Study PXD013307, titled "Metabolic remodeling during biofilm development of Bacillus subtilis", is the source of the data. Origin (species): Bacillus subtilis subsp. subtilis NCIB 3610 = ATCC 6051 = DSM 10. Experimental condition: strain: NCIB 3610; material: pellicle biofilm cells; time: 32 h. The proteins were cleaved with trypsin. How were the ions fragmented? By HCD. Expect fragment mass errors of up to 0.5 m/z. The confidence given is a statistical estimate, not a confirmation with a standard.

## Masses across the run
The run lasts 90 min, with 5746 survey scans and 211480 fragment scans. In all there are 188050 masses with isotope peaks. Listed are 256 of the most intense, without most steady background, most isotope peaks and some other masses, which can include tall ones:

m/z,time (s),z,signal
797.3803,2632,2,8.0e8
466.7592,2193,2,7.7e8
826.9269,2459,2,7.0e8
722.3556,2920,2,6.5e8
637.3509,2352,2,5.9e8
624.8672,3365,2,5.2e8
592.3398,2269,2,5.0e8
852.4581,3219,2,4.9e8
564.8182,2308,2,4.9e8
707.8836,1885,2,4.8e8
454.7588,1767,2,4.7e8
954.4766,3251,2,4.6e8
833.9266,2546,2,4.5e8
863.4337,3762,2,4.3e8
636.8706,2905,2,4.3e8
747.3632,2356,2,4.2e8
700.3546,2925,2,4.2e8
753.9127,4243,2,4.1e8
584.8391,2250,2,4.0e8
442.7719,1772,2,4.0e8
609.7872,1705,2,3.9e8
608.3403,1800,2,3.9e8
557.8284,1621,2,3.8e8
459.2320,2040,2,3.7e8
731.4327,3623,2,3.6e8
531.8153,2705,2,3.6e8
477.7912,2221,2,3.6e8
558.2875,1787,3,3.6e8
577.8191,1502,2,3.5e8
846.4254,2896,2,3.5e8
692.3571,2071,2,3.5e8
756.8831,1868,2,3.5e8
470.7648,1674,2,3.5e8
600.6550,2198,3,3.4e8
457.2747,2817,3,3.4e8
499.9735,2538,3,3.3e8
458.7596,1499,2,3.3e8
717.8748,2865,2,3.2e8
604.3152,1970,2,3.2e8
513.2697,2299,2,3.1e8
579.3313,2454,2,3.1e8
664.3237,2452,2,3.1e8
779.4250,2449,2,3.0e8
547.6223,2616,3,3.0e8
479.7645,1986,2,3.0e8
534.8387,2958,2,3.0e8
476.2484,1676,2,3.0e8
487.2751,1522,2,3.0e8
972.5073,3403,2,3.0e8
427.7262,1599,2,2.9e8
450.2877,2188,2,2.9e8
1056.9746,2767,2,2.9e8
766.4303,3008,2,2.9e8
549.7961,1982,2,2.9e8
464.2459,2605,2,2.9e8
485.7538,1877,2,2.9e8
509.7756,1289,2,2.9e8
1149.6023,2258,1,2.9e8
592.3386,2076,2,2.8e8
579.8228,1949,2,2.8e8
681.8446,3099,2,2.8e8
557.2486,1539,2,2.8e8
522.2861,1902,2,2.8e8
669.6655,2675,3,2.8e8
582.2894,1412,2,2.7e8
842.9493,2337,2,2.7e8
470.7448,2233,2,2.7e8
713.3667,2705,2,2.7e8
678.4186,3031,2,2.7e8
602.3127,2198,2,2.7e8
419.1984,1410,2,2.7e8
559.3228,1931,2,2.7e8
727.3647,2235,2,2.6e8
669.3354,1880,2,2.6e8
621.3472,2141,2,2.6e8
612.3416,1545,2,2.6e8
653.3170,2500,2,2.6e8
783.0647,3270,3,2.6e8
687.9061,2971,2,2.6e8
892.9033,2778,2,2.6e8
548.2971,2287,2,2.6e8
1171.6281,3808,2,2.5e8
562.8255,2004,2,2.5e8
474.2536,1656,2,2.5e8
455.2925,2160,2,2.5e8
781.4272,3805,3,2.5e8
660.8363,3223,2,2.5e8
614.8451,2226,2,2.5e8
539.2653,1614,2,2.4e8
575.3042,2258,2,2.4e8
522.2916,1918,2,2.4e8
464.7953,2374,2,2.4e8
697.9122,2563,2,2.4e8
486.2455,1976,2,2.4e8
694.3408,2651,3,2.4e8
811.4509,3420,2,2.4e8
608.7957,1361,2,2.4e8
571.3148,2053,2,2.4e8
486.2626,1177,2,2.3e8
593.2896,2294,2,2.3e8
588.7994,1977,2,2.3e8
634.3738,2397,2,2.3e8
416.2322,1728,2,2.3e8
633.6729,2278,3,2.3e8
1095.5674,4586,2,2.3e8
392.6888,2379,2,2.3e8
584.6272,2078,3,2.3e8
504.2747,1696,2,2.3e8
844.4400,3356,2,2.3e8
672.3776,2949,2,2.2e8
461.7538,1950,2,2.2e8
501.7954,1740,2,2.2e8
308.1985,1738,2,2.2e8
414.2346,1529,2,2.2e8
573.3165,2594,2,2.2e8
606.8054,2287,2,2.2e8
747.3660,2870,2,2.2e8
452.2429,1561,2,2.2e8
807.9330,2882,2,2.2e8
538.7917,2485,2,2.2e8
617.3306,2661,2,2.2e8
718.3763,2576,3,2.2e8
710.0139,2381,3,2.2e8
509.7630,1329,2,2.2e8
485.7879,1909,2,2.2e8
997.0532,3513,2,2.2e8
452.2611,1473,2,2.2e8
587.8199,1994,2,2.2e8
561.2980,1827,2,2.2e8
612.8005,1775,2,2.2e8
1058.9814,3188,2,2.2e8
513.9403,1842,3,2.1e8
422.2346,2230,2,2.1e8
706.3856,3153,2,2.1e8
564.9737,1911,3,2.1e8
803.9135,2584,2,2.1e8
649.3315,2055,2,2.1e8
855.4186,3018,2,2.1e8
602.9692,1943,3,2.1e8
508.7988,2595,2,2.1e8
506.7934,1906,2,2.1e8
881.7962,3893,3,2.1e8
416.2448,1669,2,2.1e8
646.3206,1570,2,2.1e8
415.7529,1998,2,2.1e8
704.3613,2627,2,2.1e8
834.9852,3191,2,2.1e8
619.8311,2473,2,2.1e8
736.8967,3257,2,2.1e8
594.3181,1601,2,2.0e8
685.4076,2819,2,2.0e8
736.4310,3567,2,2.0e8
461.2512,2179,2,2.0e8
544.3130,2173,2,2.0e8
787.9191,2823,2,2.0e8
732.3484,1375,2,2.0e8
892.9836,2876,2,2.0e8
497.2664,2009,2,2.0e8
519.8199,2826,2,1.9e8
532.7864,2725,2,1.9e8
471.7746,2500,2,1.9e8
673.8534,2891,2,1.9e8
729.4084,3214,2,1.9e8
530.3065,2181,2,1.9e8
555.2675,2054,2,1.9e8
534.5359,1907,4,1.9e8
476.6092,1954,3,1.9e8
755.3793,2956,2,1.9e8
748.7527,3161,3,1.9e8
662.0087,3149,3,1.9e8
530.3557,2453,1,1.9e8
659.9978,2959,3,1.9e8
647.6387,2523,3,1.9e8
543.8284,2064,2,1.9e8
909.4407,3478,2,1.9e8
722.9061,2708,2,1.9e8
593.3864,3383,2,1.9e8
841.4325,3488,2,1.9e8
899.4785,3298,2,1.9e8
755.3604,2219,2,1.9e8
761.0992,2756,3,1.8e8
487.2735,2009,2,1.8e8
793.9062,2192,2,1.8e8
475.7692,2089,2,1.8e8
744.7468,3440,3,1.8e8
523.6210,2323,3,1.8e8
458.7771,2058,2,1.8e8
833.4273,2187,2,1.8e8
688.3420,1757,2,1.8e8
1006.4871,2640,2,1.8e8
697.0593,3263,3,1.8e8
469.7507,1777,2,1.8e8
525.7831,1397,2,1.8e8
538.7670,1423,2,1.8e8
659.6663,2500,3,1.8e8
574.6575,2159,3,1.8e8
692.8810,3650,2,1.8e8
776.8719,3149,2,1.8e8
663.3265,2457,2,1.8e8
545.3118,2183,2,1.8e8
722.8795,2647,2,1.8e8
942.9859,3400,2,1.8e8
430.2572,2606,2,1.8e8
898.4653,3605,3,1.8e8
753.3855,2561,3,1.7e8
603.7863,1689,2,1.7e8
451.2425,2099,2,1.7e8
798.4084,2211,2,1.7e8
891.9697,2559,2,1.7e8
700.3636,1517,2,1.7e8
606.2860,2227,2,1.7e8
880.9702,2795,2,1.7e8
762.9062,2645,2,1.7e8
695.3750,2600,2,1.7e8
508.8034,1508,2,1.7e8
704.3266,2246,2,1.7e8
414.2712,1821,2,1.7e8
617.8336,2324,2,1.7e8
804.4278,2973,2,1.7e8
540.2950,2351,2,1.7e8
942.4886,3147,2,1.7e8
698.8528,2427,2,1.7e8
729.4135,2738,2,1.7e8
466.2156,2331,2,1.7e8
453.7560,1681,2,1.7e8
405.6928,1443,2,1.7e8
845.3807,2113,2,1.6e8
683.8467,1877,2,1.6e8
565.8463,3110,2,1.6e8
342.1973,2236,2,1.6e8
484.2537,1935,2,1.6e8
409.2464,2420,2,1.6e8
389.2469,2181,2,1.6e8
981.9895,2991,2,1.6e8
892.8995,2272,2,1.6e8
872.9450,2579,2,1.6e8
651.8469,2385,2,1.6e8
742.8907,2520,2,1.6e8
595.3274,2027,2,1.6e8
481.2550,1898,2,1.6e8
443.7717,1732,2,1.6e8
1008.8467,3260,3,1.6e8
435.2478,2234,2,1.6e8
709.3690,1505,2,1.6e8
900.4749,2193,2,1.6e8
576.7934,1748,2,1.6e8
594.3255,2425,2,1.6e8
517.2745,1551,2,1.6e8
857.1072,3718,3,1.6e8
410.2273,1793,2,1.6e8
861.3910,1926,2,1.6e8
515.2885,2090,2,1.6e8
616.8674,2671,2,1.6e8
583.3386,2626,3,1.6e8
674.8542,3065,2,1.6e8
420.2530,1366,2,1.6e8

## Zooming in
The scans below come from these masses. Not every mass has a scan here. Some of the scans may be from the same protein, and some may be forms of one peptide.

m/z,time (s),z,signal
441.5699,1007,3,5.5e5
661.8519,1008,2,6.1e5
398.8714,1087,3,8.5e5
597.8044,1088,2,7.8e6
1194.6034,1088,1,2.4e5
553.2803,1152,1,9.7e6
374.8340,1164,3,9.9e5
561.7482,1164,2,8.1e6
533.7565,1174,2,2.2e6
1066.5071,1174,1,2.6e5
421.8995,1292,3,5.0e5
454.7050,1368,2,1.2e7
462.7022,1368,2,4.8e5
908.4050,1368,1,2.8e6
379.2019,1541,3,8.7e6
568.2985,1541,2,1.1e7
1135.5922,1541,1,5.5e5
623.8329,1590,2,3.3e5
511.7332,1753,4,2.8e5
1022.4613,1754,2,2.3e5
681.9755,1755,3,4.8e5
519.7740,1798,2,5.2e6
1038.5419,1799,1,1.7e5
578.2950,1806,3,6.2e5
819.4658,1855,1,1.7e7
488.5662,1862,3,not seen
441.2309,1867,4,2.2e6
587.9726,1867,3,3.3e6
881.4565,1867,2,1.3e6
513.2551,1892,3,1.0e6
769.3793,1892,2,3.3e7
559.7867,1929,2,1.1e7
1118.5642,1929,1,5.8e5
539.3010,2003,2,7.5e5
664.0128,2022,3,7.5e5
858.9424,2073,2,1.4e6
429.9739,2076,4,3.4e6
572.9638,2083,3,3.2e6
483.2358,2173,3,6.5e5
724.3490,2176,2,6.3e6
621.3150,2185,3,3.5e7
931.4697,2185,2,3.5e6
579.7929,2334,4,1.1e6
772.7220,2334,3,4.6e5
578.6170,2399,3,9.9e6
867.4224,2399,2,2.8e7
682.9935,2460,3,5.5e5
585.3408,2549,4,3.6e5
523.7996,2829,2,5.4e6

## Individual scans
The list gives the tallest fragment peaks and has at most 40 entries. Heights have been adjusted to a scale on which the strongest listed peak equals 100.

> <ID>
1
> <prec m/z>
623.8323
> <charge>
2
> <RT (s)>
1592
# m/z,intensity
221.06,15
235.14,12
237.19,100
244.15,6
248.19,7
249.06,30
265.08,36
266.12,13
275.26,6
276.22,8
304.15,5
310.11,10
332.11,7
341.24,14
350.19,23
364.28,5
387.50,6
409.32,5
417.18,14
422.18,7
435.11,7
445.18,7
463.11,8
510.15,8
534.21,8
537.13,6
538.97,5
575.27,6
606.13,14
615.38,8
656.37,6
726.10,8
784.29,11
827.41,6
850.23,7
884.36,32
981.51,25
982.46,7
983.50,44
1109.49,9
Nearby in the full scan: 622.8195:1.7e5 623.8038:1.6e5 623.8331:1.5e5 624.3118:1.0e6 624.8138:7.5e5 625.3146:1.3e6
Peak identities:
249.06 b2
981.51 y8-NH3
350.19 b3
221.06 a2
784.29 y6
534.21 b5
463.11 b4
422.18 y3
332.11 b3-H2O
435.11 a4
445.18 b4-H2O
982.46 y8-NH3 isotope
275.26 y2
Candidate: [Gln->pyro-Glu]-QHTIAYQFKK
Certainty: near certain
From: Protein LiaH (liaH, O32201)

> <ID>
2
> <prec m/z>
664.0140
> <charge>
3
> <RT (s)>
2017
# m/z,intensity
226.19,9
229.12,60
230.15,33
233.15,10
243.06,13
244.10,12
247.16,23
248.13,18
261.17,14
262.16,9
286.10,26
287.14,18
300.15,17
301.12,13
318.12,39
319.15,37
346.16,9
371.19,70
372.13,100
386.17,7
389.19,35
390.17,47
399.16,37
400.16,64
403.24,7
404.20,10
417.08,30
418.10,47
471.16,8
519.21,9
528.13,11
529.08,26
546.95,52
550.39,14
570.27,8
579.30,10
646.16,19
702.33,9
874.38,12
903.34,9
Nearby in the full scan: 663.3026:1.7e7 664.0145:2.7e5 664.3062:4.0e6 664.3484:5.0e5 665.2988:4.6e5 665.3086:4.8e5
Peak identities:
371.19 b3
243.06 b2
874.38 y16(2+)
226.19 b2-NH3
903.34 y8
346.16 y3
570.27 b5
Candidate: KNQAQLAFDAGEEELAKK
Certainty: very likely
From: Protein LiaH (liaH, O32201)

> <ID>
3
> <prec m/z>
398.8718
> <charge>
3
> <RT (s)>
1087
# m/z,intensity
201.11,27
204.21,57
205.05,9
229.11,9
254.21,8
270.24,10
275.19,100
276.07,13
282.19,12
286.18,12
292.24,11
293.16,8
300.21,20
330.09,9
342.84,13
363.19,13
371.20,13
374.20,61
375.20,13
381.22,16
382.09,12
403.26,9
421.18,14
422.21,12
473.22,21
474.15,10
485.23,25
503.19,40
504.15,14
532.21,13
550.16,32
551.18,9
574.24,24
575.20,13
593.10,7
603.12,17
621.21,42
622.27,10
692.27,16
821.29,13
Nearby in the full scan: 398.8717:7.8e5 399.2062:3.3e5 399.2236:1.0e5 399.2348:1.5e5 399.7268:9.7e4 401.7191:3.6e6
Peak identities:
275.19 y3
374.20 y4
204.21 y2
621.21 b5
503.19 y5
550.16 b4
485.23 y5-H2O
574.24 y6
692.27 b6
421.18 b3
504.15 y5 isotope
375.20 y4 isotope
532.21 b4-H2O
821.29 b7
292.24 b2
622.27 b5 isotope
551.18 b4 isotope
Candidate: KYEEAAEVAGK
Certainty: near certain
From: Protein LiaH (liaH, O32201)

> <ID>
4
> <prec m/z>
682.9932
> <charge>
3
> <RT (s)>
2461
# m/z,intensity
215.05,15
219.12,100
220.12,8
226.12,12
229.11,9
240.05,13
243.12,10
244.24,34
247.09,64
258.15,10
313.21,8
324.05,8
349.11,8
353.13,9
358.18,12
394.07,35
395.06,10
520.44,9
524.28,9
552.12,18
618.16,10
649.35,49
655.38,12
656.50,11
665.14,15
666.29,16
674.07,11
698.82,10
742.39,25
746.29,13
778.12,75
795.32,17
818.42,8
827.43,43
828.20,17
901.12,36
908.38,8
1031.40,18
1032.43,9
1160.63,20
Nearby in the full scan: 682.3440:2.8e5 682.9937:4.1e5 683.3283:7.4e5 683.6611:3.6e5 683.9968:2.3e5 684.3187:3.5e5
Peak identities:
219.12 a2
778.12 y14(2+)
247.09 b2
649.35 y11(2+)
827.43 y15(2+)
901.12 y16(2+)
394.07 b3
244.24 y2
742.39 y13(2+)
1160.63 y10
552.12 y15(3+)
1031.40 y9
746.29 y6
226.12 y2-H2O
358.18 y3
395.06 b3 isotope
698.82 y12(2+)
618.16 y5
229.11 b2-H2O
1032.43 y9 isotope
818.42 y15-H2O(2+)
Candidate: DMFVASVHEGLDKMENPK
Certainty: near certain
From: Protein LiaH (liaH, O32201)

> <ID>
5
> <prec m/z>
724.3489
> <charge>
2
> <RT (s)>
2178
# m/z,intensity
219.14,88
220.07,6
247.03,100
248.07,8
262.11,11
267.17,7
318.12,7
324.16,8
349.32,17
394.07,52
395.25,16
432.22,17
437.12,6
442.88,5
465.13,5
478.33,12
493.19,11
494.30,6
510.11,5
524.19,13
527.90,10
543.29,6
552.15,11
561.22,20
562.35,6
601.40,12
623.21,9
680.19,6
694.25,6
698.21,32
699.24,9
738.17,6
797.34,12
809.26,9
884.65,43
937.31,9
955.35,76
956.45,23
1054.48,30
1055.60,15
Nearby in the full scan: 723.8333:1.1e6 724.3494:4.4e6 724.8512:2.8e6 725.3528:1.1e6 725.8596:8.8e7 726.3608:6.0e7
Relative to scan 4, the neutral mass is about 599.27 Da lighter. Shared peaks include that scan's b2 and b3. Moved by the same mass, divided by the ion's charge: scan 4's y9 to 432.22 (y4 here), y10 to 561.22 (y5 here), y13(2+) to 442.88 (y8(2+) here), y14(2+) to 478.33 (y9(2+) here), y15(2+) to 527.90 (y10(2+) here).
Peak identities:
247.03 b2
219.14 a2
955.35 y9
394.07 b3
698.21 y6
1054.48 y10
956.45 y9 isotope
561.22 y5
432.22 y4
395.25 b3 isotope
1055.60 y10 isotope
797.34 y7
478.33 y9(2+)
601.40 y11(2+)
493.19 b4
262.11 y2
527.90 y10(2+)
699.24 y6 isotope
623.21 a6
562.35 y5 isotope
543.29 y5-H2O
680.19 y6-H2O
465.13 a4
442.88 y8(2+)
Candidate: DMFVASVHEGLDK
Certainty: near certain
From: Protein LiaH (liaH, O32201)

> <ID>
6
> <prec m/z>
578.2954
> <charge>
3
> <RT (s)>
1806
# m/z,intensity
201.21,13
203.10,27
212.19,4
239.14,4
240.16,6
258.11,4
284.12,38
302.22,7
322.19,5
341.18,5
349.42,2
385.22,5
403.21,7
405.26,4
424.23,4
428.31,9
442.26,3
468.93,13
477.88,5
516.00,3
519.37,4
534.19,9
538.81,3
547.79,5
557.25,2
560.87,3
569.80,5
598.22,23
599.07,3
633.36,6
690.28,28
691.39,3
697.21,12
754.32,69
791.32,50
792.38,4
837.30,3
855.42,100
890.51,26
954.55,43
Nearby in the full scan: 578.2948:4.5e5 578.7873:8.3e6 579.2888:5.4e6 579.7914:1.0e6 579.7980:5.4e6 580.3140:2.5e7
Peak identities:
468.93 b8(2+)
385.22 b3
Candidate: IRDM[Oxidation]FVASVHEGLDK
Certainty: very likely
From: Protein LiaH (liaH, O32201)

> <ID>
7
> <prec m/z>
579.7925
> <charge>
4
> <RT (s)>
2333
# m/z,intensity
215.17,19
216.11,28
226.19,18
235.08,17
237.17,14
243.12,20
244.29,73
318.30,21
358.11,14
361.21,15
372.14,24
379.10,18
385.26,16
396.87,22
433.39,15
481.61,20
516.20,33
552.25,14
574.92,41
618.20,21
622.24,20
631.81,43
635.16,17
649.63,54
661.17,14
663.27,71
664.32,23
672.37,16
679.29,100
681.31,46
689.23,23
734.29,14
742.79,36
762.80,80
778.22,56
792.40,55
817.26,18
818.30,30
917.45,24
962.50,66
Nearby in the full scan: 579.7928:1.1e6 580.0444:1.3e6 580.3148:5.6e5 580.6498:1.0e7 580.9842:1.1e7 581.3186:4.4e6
Compared with scan 4, this peptide measures about 269.18 Da heavier. Recurring here: scan 4's y3, y5, y11(2+), y13(2+), y14(2+) and y15(3+). Moved by the same mass: that scan's b2 to 516.20 (b4 here), b3 to 663.27 (b5 here).
Peak identities:
244.29 y2 or y4(2+)
663.27 b5
778.22 y14(2+)
649.63 y11(2+)
742.79 y13(2+)
516.20 b4
664.32 b5 isotope
618.20 y5
226.19 y2-H2O
385.26 b3
433.39 y11(3+)
552.25 y15(3+)
358.11 y3
Candidate: IRDMFVASVHEGLDKMENPK
Certainty: very likely
From: Protein LiaH (liaH, O32201)

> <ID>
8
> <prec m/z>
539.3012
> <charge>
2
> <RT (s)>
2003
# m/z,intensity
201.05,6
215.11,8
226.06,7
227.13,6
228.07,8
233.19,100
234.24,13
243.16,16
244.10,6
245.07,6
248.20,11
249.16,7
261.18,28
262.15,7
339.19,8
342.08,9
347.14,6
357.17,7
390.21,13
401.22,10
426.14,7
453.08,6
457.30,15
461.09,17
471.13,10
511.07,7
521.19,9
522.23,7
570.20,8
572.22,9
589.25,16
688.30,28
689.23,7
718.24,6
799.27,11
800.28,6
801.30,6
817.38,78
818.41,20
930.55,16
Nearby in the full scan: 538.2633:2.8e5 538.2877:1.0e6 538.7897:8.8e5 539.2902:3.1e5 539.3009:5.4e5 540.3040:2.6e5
Peak identities:
233.19 a2
817.38 y7
688.30 y6
261.18 b2
818.41 y7 isotope
461.09 y4
589.25 y5
243.16 b2-H2O
930.55 y8
390.21 b3
248.20 y2
471.13 b4-H2O
572.22 y5-NH3
689.23 y6 isotope
347.14 y3
Candidate: FLEVQNVTK
Certainty: near certain
From: Ribosome protection protein VmlR (vmlR, P39115)

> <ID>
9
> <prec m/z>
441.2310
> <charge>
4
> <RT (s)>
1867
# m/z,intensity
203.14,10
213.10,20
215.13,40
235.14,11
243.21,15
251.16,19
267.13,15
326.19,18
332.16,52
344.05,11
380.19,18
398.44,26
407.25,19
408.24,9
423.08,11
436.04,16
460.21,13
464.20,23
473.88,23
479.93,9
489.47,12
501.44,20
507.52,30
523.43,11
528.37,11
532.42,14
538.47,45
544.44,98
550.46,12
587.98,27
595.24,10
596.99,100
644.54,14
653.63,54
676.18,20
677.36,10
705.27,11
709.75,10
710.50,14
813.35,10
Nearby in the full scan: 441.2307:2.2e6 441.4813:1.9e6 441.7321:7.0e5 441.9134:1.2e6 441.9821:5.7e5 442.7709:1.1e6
Peak identities:
596.99 y10(2+)
653.63 y11(2+)
332.16 y3
215.13 a2
507.52 y13(3+)
398.44 y10(3+) or y7-H2O(2+)
473.88 y12(3+)
464.20 y8(2+)
676.18 y6
407.25 y7(2+)
326.19 b3-H2O
243.21 b2
460.21 y4
550.46 y14(3+)
344.05 b3
235.14 y2
528.37 y9(2+)
813.35 y7
677.36 y6 isotope
709.75 y12(2+)
Candidate: IETLIHELHSEKPSE
Certainty: near certain
From: Ribosome-binding factor A (rbfA, P32731)

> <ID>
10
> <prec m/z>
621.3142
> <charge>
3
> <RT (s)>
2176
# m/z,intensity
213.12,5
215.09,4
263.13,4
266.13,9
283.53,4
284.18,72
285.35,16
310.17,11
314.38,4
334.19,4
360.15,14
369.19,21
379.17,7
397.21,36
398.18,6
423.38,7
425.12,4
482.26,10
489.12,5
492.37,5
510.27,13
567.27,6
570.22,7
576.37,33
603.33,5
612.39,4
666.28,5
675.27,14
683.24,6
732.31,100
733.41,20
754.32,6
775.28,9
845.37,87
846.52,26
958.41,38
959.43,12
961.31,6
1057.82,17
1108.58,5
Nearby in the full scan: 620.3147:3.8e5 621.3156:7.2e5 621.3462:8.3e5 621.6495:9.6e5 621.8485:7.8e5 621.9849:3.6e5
Peak identities:
360.15 y6(2+)
775.28 y7
570.22 b5
961.31 y9
683.24 b6
754.32 b7
1108.58 y10
666.28 b6-NH3
425.12 b4-NH3
215.09 a2
Candidate: KNQAQLAFDAGEEELAK
Certainty: very likely
From: Protein LiaH (liaH, O32201)

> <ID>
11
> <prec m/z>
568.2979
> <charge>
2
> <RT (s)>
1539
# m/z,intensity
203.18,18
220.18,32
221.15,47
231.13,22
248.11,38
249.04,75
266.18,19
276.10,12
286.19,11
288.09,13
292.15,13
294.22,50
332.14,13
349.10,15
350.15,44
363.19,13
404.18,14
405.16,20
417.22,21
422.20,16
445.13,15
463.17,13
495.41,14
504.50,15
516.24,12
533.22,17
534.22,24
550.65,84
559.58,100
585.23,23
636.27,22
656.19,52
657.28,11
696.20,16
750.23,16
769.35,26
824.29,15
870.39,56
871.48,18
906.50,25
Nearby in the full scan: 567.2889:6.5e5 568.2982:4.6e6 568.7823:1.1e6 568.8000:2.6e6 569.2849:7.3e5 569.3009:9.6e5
Peak identities:
559.58 p-H2O(2+)
249.04 b2-NH3
870.39 y7
656.19 y5
294.22 y2
350.15 b3-NH3
248.11 b2-H2O
769.35 y6
534.22 b5-NH3
585.23 y4
405.16 y3-NH3
266.18 b2
871.48 y7 isotope
533.22 b5-H2O
696.20 b6-H2O
422.20 y3
349.10 b3-H2O
504.50 y8(2+)
824.29 b7-H2O
495.41 b8(2+) or y8-H2O(2+)
404.18 y3-H2O
463.17 b4-NH3
276.10 y2-H2O or b5(2+)
657.28 y5 isotope
Candidate: QHTIAYQFK
Certainty: near certain
From: Protein LiaH (liaH, O32201)

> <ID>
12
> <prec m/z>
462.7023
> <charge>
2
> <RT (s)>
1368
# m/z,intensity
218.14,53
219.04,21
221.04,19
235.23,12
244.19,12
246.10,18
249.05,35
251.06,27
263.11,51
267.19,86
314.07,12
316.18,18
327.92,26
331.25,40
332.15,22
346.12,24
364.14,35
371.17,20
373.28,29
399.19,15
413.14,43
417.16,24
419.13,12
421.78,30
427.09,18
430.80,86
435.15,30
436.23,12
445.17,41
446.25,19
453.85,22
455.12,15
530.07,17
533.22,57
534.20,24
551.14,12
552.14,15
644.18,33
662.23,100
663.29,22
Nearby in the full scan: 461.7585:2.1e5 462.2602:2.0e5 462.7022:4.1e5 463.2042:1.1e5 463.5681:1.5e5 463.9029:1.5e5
Peak identities:
662.23 y6
267.19 y5(2+)
533.22 y5
218.14 y2
263.11 b2
331.25 y3
364.14 a3
534.20 y5 isotope
453.85 p-H2O(2+)
663.29 y6 isotope
446.25 y4
Candidate: DM[Oxidation]ESDIAK
Certainty: near certain
From: Protein LiaH (liaH, O32201)

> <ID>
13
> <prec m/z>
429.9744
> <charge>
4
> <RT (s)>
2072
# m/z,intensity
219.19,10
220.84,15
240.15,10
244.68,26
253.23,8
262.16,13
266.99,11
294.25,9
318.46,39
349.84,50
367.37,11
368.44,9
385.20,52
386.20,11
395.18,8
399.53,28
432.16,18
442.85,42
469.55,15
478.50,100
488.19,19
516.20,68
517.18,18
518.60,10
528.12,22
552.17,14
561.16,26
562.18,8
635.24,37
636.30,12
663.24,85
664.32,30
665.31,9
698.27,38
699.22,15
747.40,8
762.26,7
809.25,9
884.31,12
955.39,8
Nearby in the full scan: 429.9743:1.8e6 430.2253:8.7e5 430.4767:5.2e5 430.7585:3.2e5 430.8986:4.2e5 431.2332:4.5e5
Relative to scan 5, this peptide measures about 269.19 Da heavier. The peaks in common include that scan's y2, y4, y5, y6, y8(2+), y9, y9(2+) and y10(2+). Moved by the same mass: scan 5's b2 to 516.20 (b4 here), b3 to 663.24 (b5 here), b4 to 762.26 (b6 here).
Peak identities:
478.50 y9(2+)
663.24 b5
516.20 b4
385.20 b3
349.84 y6(2+)
442.85 y8(2+)
698.27 y6
664.32 b5 isotope
399.53 y7(2+)
561.16 y5
528.12 y10(2+)
488.19 a4
432.16 y4
517.18 b4 isotope
699.22 y6 isotope
262.16 y2
884.31 y8
386.20 b3 isotope
562.18 y5 isotope
955.39 y9
762.26 b6
Candidate: IRDMFVASVHEGLDK
Certainty: near certain
From: Protein LiaH (liaH, O32201)

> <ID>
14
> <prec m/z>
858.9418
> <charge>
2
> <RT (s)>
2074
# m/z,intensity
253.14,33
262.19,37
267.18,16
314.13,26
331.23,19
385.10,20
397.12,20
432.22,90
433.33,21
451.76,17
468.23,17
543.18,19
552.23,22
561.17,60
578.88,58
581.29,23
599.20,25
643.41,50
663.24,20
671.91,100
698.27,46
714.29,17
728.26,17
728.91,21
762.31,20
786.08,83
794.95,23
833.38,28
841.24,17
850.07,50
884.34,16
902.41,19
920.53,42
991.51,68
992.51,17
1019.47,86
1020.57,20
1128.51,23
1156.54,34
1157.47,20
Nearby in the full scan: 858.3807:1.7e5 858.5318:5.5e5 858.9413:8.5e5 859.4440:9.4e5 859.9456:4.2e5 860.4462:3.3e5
Same neutral mass as scan 13, at another charge and at about the same time. Shared peaks include scan 13's b3, b5, b6, y2, y4, y5, y6 and y8.
Peak identities:
671.91 b12(2+)
432.22 y4
1019.47 b9
786.08 b14(2+)
561.17 y5
578.88 b10(2+)
850.07 p-H2O(2+)
643.41 b11(2+)
698.27 y6
920.53 b8
262.19 y2
1156.54 b10
253.14 b2-NH3
833.38 b7
1128.51 a10
433.33 y4 isotope
385.10 b3
1020.57 b9 isotope
663.24 b5
762.31 b6
1157.47 b10 isotope
543.18 y5-H2O
902.41 b8-H2O
884.34 y8
Candidate: IRDMFVASVHEGLDK
Certainty: near certain
From: Protein LiaH (liaH, O32201)

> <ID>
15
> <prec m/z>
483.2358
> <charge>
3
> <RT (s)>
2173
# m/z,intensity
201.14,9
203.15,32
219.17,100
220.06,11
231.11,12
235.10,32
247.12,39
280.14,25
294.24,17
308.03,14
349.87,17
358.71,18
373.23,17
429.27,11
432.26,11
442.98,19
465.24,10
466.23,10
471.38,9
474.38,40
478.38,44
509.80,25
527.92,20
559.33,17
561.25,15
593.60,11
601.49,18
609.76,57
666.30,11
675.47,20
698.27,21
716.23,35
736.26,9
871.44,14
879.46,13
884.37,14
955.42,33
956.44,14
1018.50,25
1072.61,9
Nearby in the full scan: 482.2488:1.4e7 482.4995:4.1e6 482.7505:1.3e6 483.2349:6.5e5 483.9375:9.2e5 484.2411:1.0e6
Same neutral mass as scan 5, at another charge and at about the same time. The peaks in common include that scan's y4, y5, y6, y8(2+), y9, y9(2+), y10(2+) and y11(2+).
Peak identities:
219.17 a2
478.38 y9(2+)
247.12 b2
955.42 y9
698.27 y6
527.92 y10(2+)
442.98 y8(2+)
601.49 y11(2+)
349.87 y6(2+)
561.25 y5
956.44 y9 isotope
884.37 y8
593.60 b11(2+)
432.26 y4
465.24 a4
Candidate: DMFVASVHEGLDK
Certainty: near certain
From: Protein LiaH (liaH, O32201)

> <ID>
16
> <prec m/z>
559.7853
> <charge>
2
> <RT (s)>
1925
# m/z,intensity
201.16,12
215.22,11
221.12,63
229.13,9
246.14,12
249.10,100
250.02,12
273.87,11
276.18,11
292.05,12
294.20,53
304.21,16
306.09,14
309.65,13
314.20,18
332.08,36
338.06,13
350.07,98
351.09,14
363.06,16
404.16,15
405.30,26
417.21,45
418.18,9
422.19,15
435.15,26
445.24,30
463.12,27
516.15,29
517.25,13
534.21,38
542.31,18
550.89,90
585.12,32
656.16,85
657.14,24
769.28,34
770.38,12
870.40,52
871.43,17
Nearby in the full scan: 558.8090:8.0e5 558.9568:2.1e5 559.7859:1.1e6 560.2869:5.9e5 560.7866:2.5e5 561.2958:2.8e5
Against scan 11, the neutral mass is about 17.03 Da lighter. Shared peaks include scan 11's y2, y3, y4, y5, y6 and y7. Shifted by that mass: that scan's b2 to 249.10.
Peak identities:
249.10 b2
350.07 b3
550.89 p-H2O(2+)
656.16 y5
221.12 a2
294.20 y2
870.40 y7
534.21 b5
332.08 b3-H2O
769.28 y6
585.12 y4
445.24 b4-H2O
516.15 b5-H2O
463.12 b4
657.14 y5 isotope
871.43 y7 isotope
422.19 y3
404.16 y3-H2O
351.09 b3 isotope
517.25 b5-H2O isotope
770.38 y6 isotope
276.18 y2-H2O
Candidate: [Gln->pyro-Glu]-QHTIAYQFK
Certainty: near certain
From: Protein LiaH (liaH, O32201)

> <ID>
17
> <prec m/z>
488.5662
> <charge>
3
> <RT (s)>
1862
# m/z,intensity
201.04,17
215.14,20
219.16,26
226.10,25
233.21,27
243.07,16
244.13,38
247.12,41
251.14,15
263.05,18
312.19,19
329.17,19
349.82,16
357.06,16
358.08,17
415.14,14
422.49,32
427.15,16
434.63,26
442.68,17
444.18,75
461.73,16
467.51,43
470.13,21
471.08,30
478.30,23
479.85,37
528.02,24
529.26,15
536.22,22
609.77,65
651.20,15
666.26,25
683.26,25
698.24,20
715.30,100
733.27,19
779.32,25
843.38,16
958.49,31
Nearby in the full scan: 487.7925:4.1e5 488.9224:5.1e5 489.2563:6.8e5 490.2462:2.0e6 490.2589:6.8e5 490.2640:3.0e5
Against scan 15, the neutral mass is about 15.99 Da heavier. Recurring here: that scan's y6, y6(2+), y8(2+), y9(2+) and y10(2+). Moved by the same mass: scan 15's b2 to 263.05.
Peak identities:
528.02 y10(2+)
478.30 y9(2+)
536.22 b10-H2O(2+)
698.24 y6
263.05 b2
442.68 y8(2+)
349.82 y6(2+)
415.14 y4-NH3
Candidate: DM[Oxidation]FVASVHEGLDK
Certainty: very likely
From: Protein LiaH (liaH, O32201)

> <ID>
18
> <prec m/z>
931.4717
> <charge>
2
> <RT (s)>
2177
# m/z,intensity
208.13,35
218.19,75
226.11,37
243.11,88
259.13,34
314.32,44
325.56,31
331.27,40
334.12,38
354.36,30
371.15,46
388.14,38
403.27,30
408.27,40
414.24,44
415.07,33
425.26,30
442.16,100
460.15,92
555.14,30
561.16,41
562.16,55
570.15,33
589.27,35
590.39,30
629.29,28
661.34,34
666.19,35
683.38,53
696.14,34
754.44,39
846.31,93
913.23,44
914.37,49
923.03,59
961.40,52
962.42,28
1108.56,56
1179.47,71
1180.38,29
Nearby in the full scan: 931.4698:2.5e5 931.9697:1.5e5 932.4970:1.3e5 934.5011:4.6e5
Same neutral mass as scan 10, in a different charge state and at about the same time. The peaks in common include scan 10's b5, b6, b7, y9 and y10.
Peak identities:
442.16 b4
846.31 y8
460.15 y4
243.11 b2
218.19 y2
1179.47 y11
1108.56 y10
683.38 b6
961.40 y9
371.15 b3
414.24 a4
331.27 y3
754.44 b7
226.11 b2-NH3
589.27 y5
570.15 b5
425.26 b4-NH3
1180.38 y11 isotope
962.42 y9 isotope
Candidate: KNQAQLAFDAGEEELAK
Certainty: near certain
From: Protein LiaH (liaH, O32201)

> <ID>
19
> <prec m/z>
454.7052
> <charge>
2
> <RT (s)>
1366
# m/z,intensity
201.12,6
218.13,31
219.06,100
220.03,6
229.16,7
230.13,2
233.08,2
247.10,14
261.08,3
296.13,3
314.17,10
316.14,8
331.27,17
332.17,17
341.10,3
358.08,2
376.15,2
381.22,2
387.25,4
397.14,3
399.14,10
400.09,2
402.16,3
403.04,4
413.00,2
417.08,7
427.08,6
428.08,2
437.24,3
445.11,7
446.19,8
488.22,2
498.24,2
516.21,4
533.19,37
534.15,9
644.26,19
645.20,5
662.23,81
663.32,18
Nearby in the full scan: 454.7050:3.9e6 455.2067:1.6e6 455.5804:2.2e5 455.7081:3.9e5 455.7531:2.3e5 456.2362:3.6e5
Relative to scan 12, the neutral mass is about 15.99 Da lighter. Shared peaks include scan 12's y2, y3, y4, y5 and y6. Moved by the same mass: that scan's b2 to 247.10.
Peak identities:
219.06 a2
662.23 y6
533.19 y5
218.13 y2
644.26 y6-H2O
663.32 y6 isotope
331.27 y3
247.10 b2
314.17 y3-NH3
534.15 y5 isotope
446.19 y4
229.16 b2-H2O
445.11 b4-H2O
201.12 y2-NH3
516.21 y5-NH3
376.15 b3
358.08 b3-H2O
Candidate: DMESDIAK
Certainty: near certain
From: Protein LiaH (liaH, O32201)

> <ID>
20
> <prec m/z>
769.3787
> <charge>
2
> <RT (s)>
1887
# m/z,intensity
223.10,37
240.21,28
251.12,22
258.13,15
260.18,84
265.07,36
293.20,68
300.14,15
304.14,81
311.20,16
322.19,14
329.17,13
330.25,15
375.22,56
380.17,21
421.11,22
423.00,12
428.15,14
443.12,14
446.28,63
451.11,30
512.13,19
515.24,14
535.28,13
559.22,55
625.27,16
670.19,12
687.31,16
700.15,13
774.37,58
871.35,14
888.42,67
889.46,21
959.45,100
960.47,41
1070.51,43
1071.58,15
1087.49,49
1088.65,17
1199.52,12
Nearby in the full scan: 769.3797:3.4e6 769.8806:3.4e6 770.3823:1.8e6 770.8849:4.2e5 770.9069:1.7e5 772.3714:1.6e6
Peak identities:
959.45 y9
260.18 y2
304.14 b3-H2O
888.42 y8
446.28 y4
774.37 y7
375.22 y3
559.22 y5
1087.49 y10
1070.51 y10-NH3
960.47 y9 isotope
451.11 b4
889.46 y8 isotope
1088.65 y10 isotope
687.31 y6
1071.58 y10-NH3 isotope
322.19 b3
428.15 y4-H2O
871.35 y8-NH3
535.28 y10-H2O(2+)
1199.52 y11-NH3
Candidate: ASYEQANSQLADLK
Certainty: near certain
From: Protein LiaH (liaH, O32201)

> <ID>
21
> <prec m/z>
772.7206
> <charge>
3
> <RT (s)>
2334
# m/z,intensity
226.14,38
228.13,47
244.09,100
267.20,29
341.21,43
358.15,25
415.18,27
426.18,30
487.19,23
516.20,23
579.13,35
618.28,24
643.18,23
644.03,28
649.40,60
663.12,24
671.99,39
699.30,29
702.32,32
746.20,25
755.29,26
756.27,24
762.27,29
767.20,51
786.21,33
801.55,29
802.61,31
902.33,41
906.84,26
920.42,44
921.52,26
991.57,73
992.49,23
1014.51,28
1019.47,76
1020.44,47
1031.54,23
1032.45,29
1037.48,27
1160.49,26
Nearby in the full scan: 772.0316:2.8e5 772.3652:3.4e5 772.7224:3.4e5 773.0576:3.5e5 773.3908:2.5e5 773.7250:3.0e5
The same neutral mass as scan 7, in a different charge state and at about the same time. Shared peaks include scan 7's b4, y3, y5 and y11(2+).
Peak identities:
244.09 y2
1019.47 b9
649.40 y11(2+)
1020.44 b9 isotope
920.42 b8
902.33 b8-H2O
671.99 b12(2+)
226.14 y2-H2O
579.13 b10(2+)
786.21 b14(2+)
699.30 y12(2+)
762.27 b6
1014.51 y9-NH3
1037.48 b18(2+)
906.84 b16-NH3(2+) or b16-H2O(2+)
921.52 b8 isotope
1160.49 y10
358.15 y3
746.20 y6
663.12 b5 or b12-H2O(2+)
618.28 y5
487.19 y4
516.20 b4
1031.54 y9
643.18 b11(2+)
Candidate: IRDMFVASVHEGLDKMENPK
Certainty: near certain
From: Protein LiaH (liaH, O32201)

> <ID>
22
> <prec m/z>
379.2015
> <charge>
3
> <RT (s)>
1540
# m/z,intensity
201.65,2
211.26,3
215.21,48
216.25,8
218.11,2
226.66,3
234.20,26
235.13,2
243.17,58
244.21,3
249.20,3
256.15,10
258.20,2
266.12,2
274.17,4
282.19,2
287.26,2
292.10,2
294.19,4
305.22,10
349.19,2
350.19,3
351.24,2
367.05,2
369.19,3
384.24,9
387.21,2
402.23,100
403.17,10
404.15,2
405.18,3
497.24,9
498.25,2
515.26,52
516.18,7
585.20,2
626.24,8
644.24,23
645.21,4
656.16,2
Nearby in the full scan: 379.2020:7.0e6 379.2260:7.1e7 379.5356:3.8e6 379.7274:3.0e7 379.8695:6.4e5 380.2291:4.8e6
Compared with scan 16, this peptide measures about 17.03 Da heavier. Shared peaks include scan 16's y2 and y4. Moved by the same mass: that scan's b3 to 367.05.
Peak identities:
294.19 y2
350.19 b3-NH3
405.18 y3-NH3
585.20 y4
367.05 b3
Candidate: QHTIAYQFK
Certainty: very likely
From: Protein LiaH (liaH, O32201)

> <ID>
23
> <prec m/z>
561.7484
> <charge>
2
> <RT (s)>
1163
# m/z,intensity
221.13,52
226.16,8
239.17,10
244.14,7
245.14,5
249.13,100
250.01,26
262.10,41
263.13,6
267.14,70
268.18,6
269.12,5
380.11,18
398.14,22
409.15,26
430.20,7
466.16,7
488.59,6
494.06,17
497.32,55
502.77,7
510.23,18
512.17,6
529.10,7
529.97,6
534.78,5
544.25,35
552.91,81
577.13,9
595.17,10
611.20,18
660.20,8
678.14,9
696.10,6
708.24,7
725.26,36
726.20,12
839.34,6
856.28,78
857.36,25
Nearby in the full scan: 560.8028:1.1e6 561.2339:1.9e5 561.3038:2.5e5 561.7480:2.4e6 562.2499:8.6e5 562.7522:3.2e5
Peak identities:
249.13 b2-H2O
552.91 p-H2O(2+)
856.28 y7
267.14 b2
497.32 y8(2+)
262.10 y2
725.26 y6
409.15 y3
857.36 y7 isotope
398.14 b3
611.20 y5
380.11 b3-H2O
510.23 y4
494.06 b4-H2O
726.20 y6 isotope
595.17 b5-H2O
239.17 a2
708.24 y6-NH3
244.14 y2-H2O
839.34 y7-NH3
696.10 b6-H2O
512.17 b4
Candidate: EHMNTTFDK
Certainty: near certain
From: Protein LiaH (liaH, O32201)

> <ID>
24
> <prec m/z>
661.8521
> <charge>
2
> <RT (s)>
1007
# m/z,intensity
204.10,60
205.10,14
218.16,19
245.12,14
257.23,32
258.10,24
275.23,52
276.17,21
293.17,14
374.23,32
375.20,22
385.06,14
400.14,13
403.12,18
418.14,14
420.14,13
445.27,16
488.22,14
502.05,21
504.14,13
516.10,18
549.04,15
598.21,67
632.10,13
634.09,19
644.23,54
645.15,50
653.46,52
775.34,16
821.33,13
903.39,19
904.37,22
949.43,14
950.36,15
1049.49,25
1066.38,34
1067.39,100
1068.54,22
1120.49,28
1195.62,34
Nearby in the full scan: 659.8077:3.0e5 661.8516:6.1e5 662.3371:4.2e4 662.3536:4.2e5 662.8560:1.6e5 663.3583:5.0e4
Against scan 3, the neutral mass is about 128.10 Da heavier. Recurring here: scan 3's y2, y3 and y4. Shifted by that mass: that scan's b2 to 420.14 (b3 here), b3 to 549.04 (b4 here), b7 to 949.43 (b8 here).
Peak identities:
598.21 y11(2+)
204.10 y2
275.23 y3
1066.38 y10
257.23 b2
374.23 y4
1049.49 y10-NH3
903.39 y9
403.12 b3-NH3
549.04 b4
949.43 b8
420.14 b3
Candidate: KKYEEAAEVAGK
Certainty: near certain
From: Protein LiaH (liaH, O32201)

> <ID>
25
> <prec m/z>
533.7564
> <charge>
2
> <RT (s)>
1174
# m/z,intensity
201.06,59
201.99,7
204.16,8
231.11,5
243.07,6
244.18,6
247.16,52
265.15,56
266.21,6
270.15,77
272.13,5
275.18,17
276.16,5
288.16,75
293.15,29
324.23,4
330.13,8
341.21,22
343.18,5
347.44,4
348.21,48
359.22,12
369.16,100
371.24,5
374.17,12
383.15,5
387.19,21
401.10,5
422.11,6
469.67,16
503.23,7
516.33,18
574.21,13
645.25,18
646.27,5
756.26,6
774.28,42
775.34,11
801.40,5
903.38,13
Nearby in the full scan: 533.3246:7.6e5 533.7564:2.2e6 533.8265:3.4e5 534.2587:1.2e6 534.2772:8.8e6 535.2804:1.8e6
Compared with scan 3, this peptide measures about 128.10 Da lighter. Shared peaks include that scan's y2, y3, y4, y5 and y6. Shifted by that mass: that scan's b3 to 293.15 (b2 here), b4 to 422.11 (b3 here).
Peak identities:
288.16 y6(2+)
265.15 a2
774.28 y8
293.15 b2
645.25 y7
275.18 y3
903.38 y9
574.21 y6
374.17 y4
775.34 y8 isotope
204.16 y2
503.23 y5
756.26 y8-H2O
422.11 b3
646.27 y7 isotope
Candidate: YEEAAEVAGK
Certainty: near certain
From: Protein LiaH (liaH, O32201)

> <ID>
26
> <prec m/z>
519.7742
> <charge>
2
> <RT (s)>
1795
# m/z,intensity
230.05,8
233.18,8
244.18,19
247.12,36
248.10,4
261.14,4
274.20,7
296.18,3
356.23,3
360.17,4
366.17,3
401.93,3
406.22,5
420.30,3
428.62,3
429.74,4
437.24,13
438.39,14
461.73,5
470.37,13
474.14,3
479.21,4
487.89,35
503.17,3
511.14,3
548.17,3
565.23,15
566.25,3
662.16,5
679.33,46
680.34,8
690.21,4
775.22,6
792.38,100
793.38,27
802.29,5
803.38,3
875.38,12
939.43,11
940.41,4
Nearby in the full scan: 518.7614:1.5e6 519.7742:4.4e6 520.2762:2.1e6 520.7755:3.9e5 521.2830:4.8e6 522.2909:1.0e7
Peak identities:
792.38 y6
679.33 y5
247.12 b2
793.38 y6 isotope
565.23 y4
470.37 y7(2+)
437.24 y3
939.43 y7
680.34 y5 isotope
230.05 b2-NH3
274.20 y2
360.17 b3
940.41 y7 isotope
548.17 y4-NH3
420.30 y3-NH3
474.14 b4
566.25 y4 isotope
Candidate: VM[Oxidation]LNQYVR
Certainty: near certain
From: Protein LiaH (liaH, O32201)

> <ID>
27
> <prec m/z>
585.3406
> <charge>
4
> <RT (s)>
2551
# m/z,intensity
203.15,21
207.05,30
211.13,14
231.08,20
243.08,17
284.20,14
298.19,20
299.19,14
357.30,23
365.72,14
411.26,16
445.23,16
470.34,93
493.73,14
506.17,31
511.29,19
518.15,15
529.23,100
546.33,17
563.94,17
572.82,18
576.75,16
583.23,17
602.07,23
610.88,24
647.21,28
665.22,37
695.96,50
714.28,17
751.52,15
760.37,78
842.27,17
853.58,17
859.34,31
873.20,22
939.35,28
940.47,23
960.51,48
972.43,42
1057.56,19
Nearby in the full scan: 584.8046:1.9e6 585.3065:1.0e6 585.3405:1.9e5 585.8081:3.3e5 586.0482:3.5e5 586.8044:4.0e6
Peak identities:
529.23 y4
760.37 b7-H2O
665.22 b6
506.17 y9(2+) or b9-H2O(2+)
647.21 b6-H2O
511.29 y4-H2O
572.82 b10(2+)
842.27 y7
714.28 y6
563.94 b10-H2O(2+)
Candidate: STLLHLIHNDLAPAQGQILRK
Certainty: very likely
From: Ribosome protection protein VmlR (vmlR, P39115)

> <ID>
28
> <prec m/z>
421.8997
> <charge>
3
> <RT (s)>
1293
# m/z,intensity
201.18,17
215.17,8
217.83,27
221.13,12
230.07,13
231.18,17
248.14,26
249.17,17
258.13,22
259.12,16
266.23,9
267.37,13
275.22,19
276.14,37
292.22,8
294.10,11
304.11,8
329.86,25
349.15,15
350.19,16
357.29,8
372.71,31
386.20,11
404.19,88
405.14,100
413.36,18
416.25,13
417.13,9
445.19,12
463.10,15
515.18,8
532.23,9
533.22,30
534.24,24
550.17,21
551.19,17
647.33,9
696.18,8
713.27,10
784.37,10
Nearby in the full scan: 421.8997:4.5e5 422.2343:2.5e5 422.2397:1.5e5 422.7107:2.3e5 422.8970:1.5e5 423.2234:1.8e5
Relative to scan 1, the neutral mass is about 17.03 Da heavier. Recurring here: that scan's y2 and y6. Moved by the same mass: that scan's b2 to 266.23.
Peak identities:
405.14 y3-NH3
404.19 y3-H2O
276.14 b5(2+)
533.22 y4-NH3 or b5-H2O
258.13 y2-NH3
550.17 y4
275.22 y2
463.10 b4-NH3
784.37 y6
713.27 y5
266.23 b2
532.23 y4-H2O
357.29 y5(2+)
Candidate: QHTIAYQFKK
Certainty: near certain
From: Protein LiaH (liaH, O32201)

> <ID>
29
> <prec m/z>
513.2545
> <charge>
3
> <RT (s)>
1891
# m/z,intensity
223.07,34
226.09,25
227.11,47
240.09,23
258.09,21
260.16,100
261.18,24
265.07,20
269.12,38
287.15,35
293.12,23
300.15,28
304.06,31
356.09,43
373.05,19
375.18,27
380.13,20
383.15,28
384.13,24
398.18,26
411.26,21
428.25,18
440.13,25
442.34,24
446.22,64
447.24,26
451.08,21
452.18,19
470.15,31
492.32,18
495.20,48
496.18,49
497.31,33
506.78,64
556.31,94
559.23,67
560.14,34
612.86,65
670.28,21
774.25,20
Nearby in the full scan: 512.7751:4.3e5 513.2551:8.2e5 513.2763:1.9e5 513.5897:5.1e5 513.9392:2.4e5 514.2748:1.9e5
Same neutral mass as scan 20, in a different charge state and at about the same time. Shared peaks include that scan's b4, y2, y3, y4, y5 and y7.
Peak identities:
260.16 y2
559.23 y5
446.22 y4
304.06 b3-H2O
383.15 b7(2+)
375.18 y3
447.24 y4 isotope
451.08 b4
670.28 y6-NH3
774.25 y7
428.25 y4-H2O
Candidate: ASYEQANSQLADLK
Certainty: very likely
From: Protein LiaH (liaH, O32201)

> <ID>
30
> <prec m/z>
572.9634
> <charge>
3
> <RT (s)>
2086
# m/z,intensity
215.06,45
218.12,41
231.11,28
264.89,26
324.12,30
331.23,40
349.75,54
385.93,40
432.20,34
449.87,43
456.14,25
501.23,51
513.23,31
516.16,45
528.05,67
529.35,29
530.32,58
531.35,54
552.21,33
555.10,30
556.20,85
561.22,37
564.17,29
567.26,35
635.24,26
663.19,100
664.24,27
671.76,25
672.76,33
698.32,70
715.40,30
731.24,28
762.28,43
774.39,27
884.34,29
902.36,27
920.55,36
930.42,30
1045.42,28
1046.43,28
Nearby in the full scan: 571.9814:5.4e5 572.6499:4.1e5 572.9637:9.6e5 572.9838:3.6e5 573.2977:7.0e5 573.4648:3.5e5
Same neutral mass as scan 13, in a different charge state and at about the same time. The peaks in common include that scan's b5, b6, y4, y5, y6, y6(2+), y8 and y10(2+).
Peak identities:
663.19 b5
698.32 y6
528.05 y10(2+)
349.75 y6(2+)
516.16 b4
762.28 b6
561.22 y5
920.55 b8
567.26 p-H2O(3+)
432.20 y4
884.34 y8
902.36 b8-H2O
664.24 b5 isotope
635.24 a5
671.76 b12(2+)
Candidate: IRDMFVASVHEGLDK
Certainty: near certain
From: Protein LiaH (liaH, O32201)

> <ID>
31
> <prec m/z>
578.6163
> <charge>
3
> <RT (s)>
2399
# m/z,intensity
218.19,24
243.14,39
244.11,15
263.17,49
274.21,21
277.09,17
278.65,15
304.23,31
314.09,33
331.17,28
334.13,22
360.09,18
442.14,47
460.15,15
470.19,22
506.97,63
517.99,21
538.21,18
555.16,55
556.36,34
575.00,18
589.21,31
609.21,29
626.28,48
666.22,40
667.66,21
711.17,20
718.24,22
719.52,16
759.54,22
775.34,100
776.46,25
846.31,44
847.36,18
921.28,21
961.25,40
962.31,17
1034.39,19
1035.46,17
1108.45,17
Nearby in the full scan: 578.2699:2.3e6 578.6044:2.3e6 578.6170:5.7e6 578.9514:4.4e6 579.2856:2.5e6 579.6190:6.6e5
Compared with scan 10, the neutral mass is about 128.09 Da lighter. Shared peaks include that scan's y6(2+), y7, y9 and y10. Shifted by that mass: scan 10's b5 to 442.14 (b4 here), b7 to 626.28 (b6 here).
Peak identities:
775.34 y7
555.16 b5 or y10(2+)
626.28 b6
442.14 b4
846.31 y8
961.25 y9
243.14 b2
314.09 b3
589.21 y5
609.21 b6-NH3
331.17 y3
776.46 y7 isotope
218.19 y2
718.24 y6
711.17 y13(2+)
538.21 b5-NH3
360.09 y6(2+)
847.36 y8 isotope
962.31 y9 isotope
1108.45 y10
460.15 y4
Candidate: NQAQLAFDAGEEELAK
Certainty: near certain
From: Protein LiaH (liaH, O32201)

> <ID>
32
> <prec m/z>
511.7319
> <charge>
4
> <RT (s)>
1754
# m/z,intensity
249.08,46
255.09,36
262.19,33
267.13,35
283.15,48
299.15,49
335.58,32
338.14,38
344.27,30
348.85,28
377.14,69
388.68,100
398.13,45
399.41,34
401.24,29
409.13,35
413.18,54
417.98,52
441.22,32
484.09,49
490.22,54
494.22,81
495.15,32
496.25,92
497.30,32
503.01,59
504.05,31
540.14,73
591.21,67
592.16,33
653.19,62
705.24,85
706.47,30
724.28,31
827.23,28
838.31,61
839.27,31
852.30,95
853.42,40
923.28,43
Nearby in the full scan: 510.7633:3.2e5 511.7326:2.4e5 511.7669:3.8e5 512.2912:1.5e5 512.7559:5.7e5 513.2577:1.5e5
Peak identities:
496.25 y4
398.13 b3
338.14 y2
409.13 y3
267.13 b2
497.30 y4 isotope
827.23 y7
348.85 b6-H2O(2+)
Candidate: EHMNTTFDKIDSESAYR
Certainty: very likely
From: Protein LiaH (liaH, O32201)

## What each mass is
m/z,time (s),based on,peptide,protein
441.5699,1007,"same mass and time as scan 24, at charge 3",KKYEEAAEVAGK,liaH
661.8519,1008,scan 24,KKYEEAAEVAGK,liaH
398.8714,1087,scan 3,KYEEAAEVAGK,liaH
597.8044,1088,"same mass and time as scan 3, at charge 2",KYEEAAEVAGK,liaH
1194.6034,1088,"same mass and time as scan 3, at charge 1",KYEEAAEVAGK,liaH
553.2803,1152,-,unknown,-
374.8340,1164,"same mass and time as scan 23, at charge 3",EHMNTTFDK,liaH
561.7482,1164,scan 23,EHMNTTFDK,liaH
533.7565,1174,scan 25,YEEAAEVAGK,liaH
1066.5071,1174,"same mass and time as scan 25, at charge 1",YEEAAEVAGK,liaH
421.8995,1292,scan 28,QHTIAYQFKK,liaH
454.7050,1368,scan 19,DMESDIAK,liaH
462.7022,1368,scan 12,DM[Oxidation]ESDIAK,liaH
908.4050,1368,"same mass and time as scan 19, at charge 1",DMESDIAK,liaH
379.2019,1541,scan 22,QHTIAYQFK,liaH
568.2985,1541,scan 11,QHTIAYQFK,liaH
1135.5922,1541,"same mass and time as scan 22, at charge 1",QHTIAYQFK,liaH
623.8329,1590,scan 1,[Gln->pyro-Glu]-QHTIAYQFKK,liaH
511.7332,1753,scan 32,EHMNTTFDKIDSESAYR,liaH
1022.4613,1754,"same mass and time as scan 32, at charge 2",EHMNTTFDKIDSESAYR,liaH
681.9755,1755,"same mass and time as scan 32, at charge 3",EHMNTTFDKIDSESAYR,liaH
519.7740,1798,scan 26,VM[Oxidation]LNQYVR,liaH
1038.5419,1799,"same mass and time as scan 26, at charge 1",VM[Oxidation]LNQYVR,liaH
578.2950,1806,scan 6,IRDM[Oxidation]FVASVHEGLDK,liaH
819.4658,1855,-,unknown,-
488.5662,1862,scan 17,DM[Oxidation]FVASVHEGLDK,liaH
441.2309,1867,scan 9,IETLIHELHSEKPSE,rbfA
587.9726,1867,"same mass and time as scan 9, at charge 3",IETLIHELHSEKPSE,rbfA
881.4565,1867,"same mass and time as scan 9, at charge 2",IETLIHELHSEKPSE,rbfA
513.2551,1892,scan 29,ASYEQANSQLADLK,liaH
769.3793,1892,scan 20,ASYEQANSQLADLK,liaH
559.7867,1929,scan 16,[Gln->pyro-Glu]-QHTIAYQFK,liaH
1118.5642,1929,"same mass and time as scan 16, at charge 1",[Gln->pyro-Glu]-QHTIAYQFK,liaH
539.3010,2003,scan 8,FLEVQNVTK,vmlR
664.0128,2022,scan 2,KNQAQLAFDAGEEELAKK,liaH
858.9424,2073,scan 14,IRDMFVASVHEGLDK,liaH
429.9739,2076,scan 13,IRDMFVASVHEGLDK,liaH
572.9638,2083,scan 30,IRDMFVASVHEGLDK,liaH
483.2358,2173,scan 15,DMFVASVHEGLDK,liaH
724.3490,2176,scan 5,DMFVASVHEGLDK,liaH
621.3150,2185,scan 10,KNQAQLAFDAGEEELAK,liaH
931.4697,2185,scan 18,KNQAQLAFDAGEEELAK,liaH
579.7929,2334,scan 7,IRDMFVASVHEGLDKMENPK,liaH
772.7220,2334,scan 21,IRDMFVASVHEGLDKMENPK,liaH
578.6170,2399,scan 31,NQAQLAFDAGEEELAK,liaH
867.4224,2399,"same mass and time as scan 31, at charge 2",NQAQLAFDAGEEELAK,liaH
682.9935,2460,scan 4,DMFVASVHEGLDKMENPK,liaH
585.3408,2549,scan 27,STLLHLIHNDLAPAQGQILRK,vmlR
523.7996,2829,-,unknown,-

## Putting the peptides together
- Scans 1, 2, 3, 4, 5, 6, 7, 10, 11, 12, 13, 14, 15, 16, 17, 18, 19, 20, 21, 22, 23, 24, 25, 26, 28, 29, 30, 31 and 32: 17 peptides of Protein LiaH (liaH, O32201). These scans cover residues 6-41, 49-69, 71-88, 105-118 and 149-165 of its 225 residues.
- Scans 8 and 27: 2 peptides of Ribosome protection protein VmlR (vmlR, P39115). These scans cover residues 44-64 and 291-299 of its 547 residues.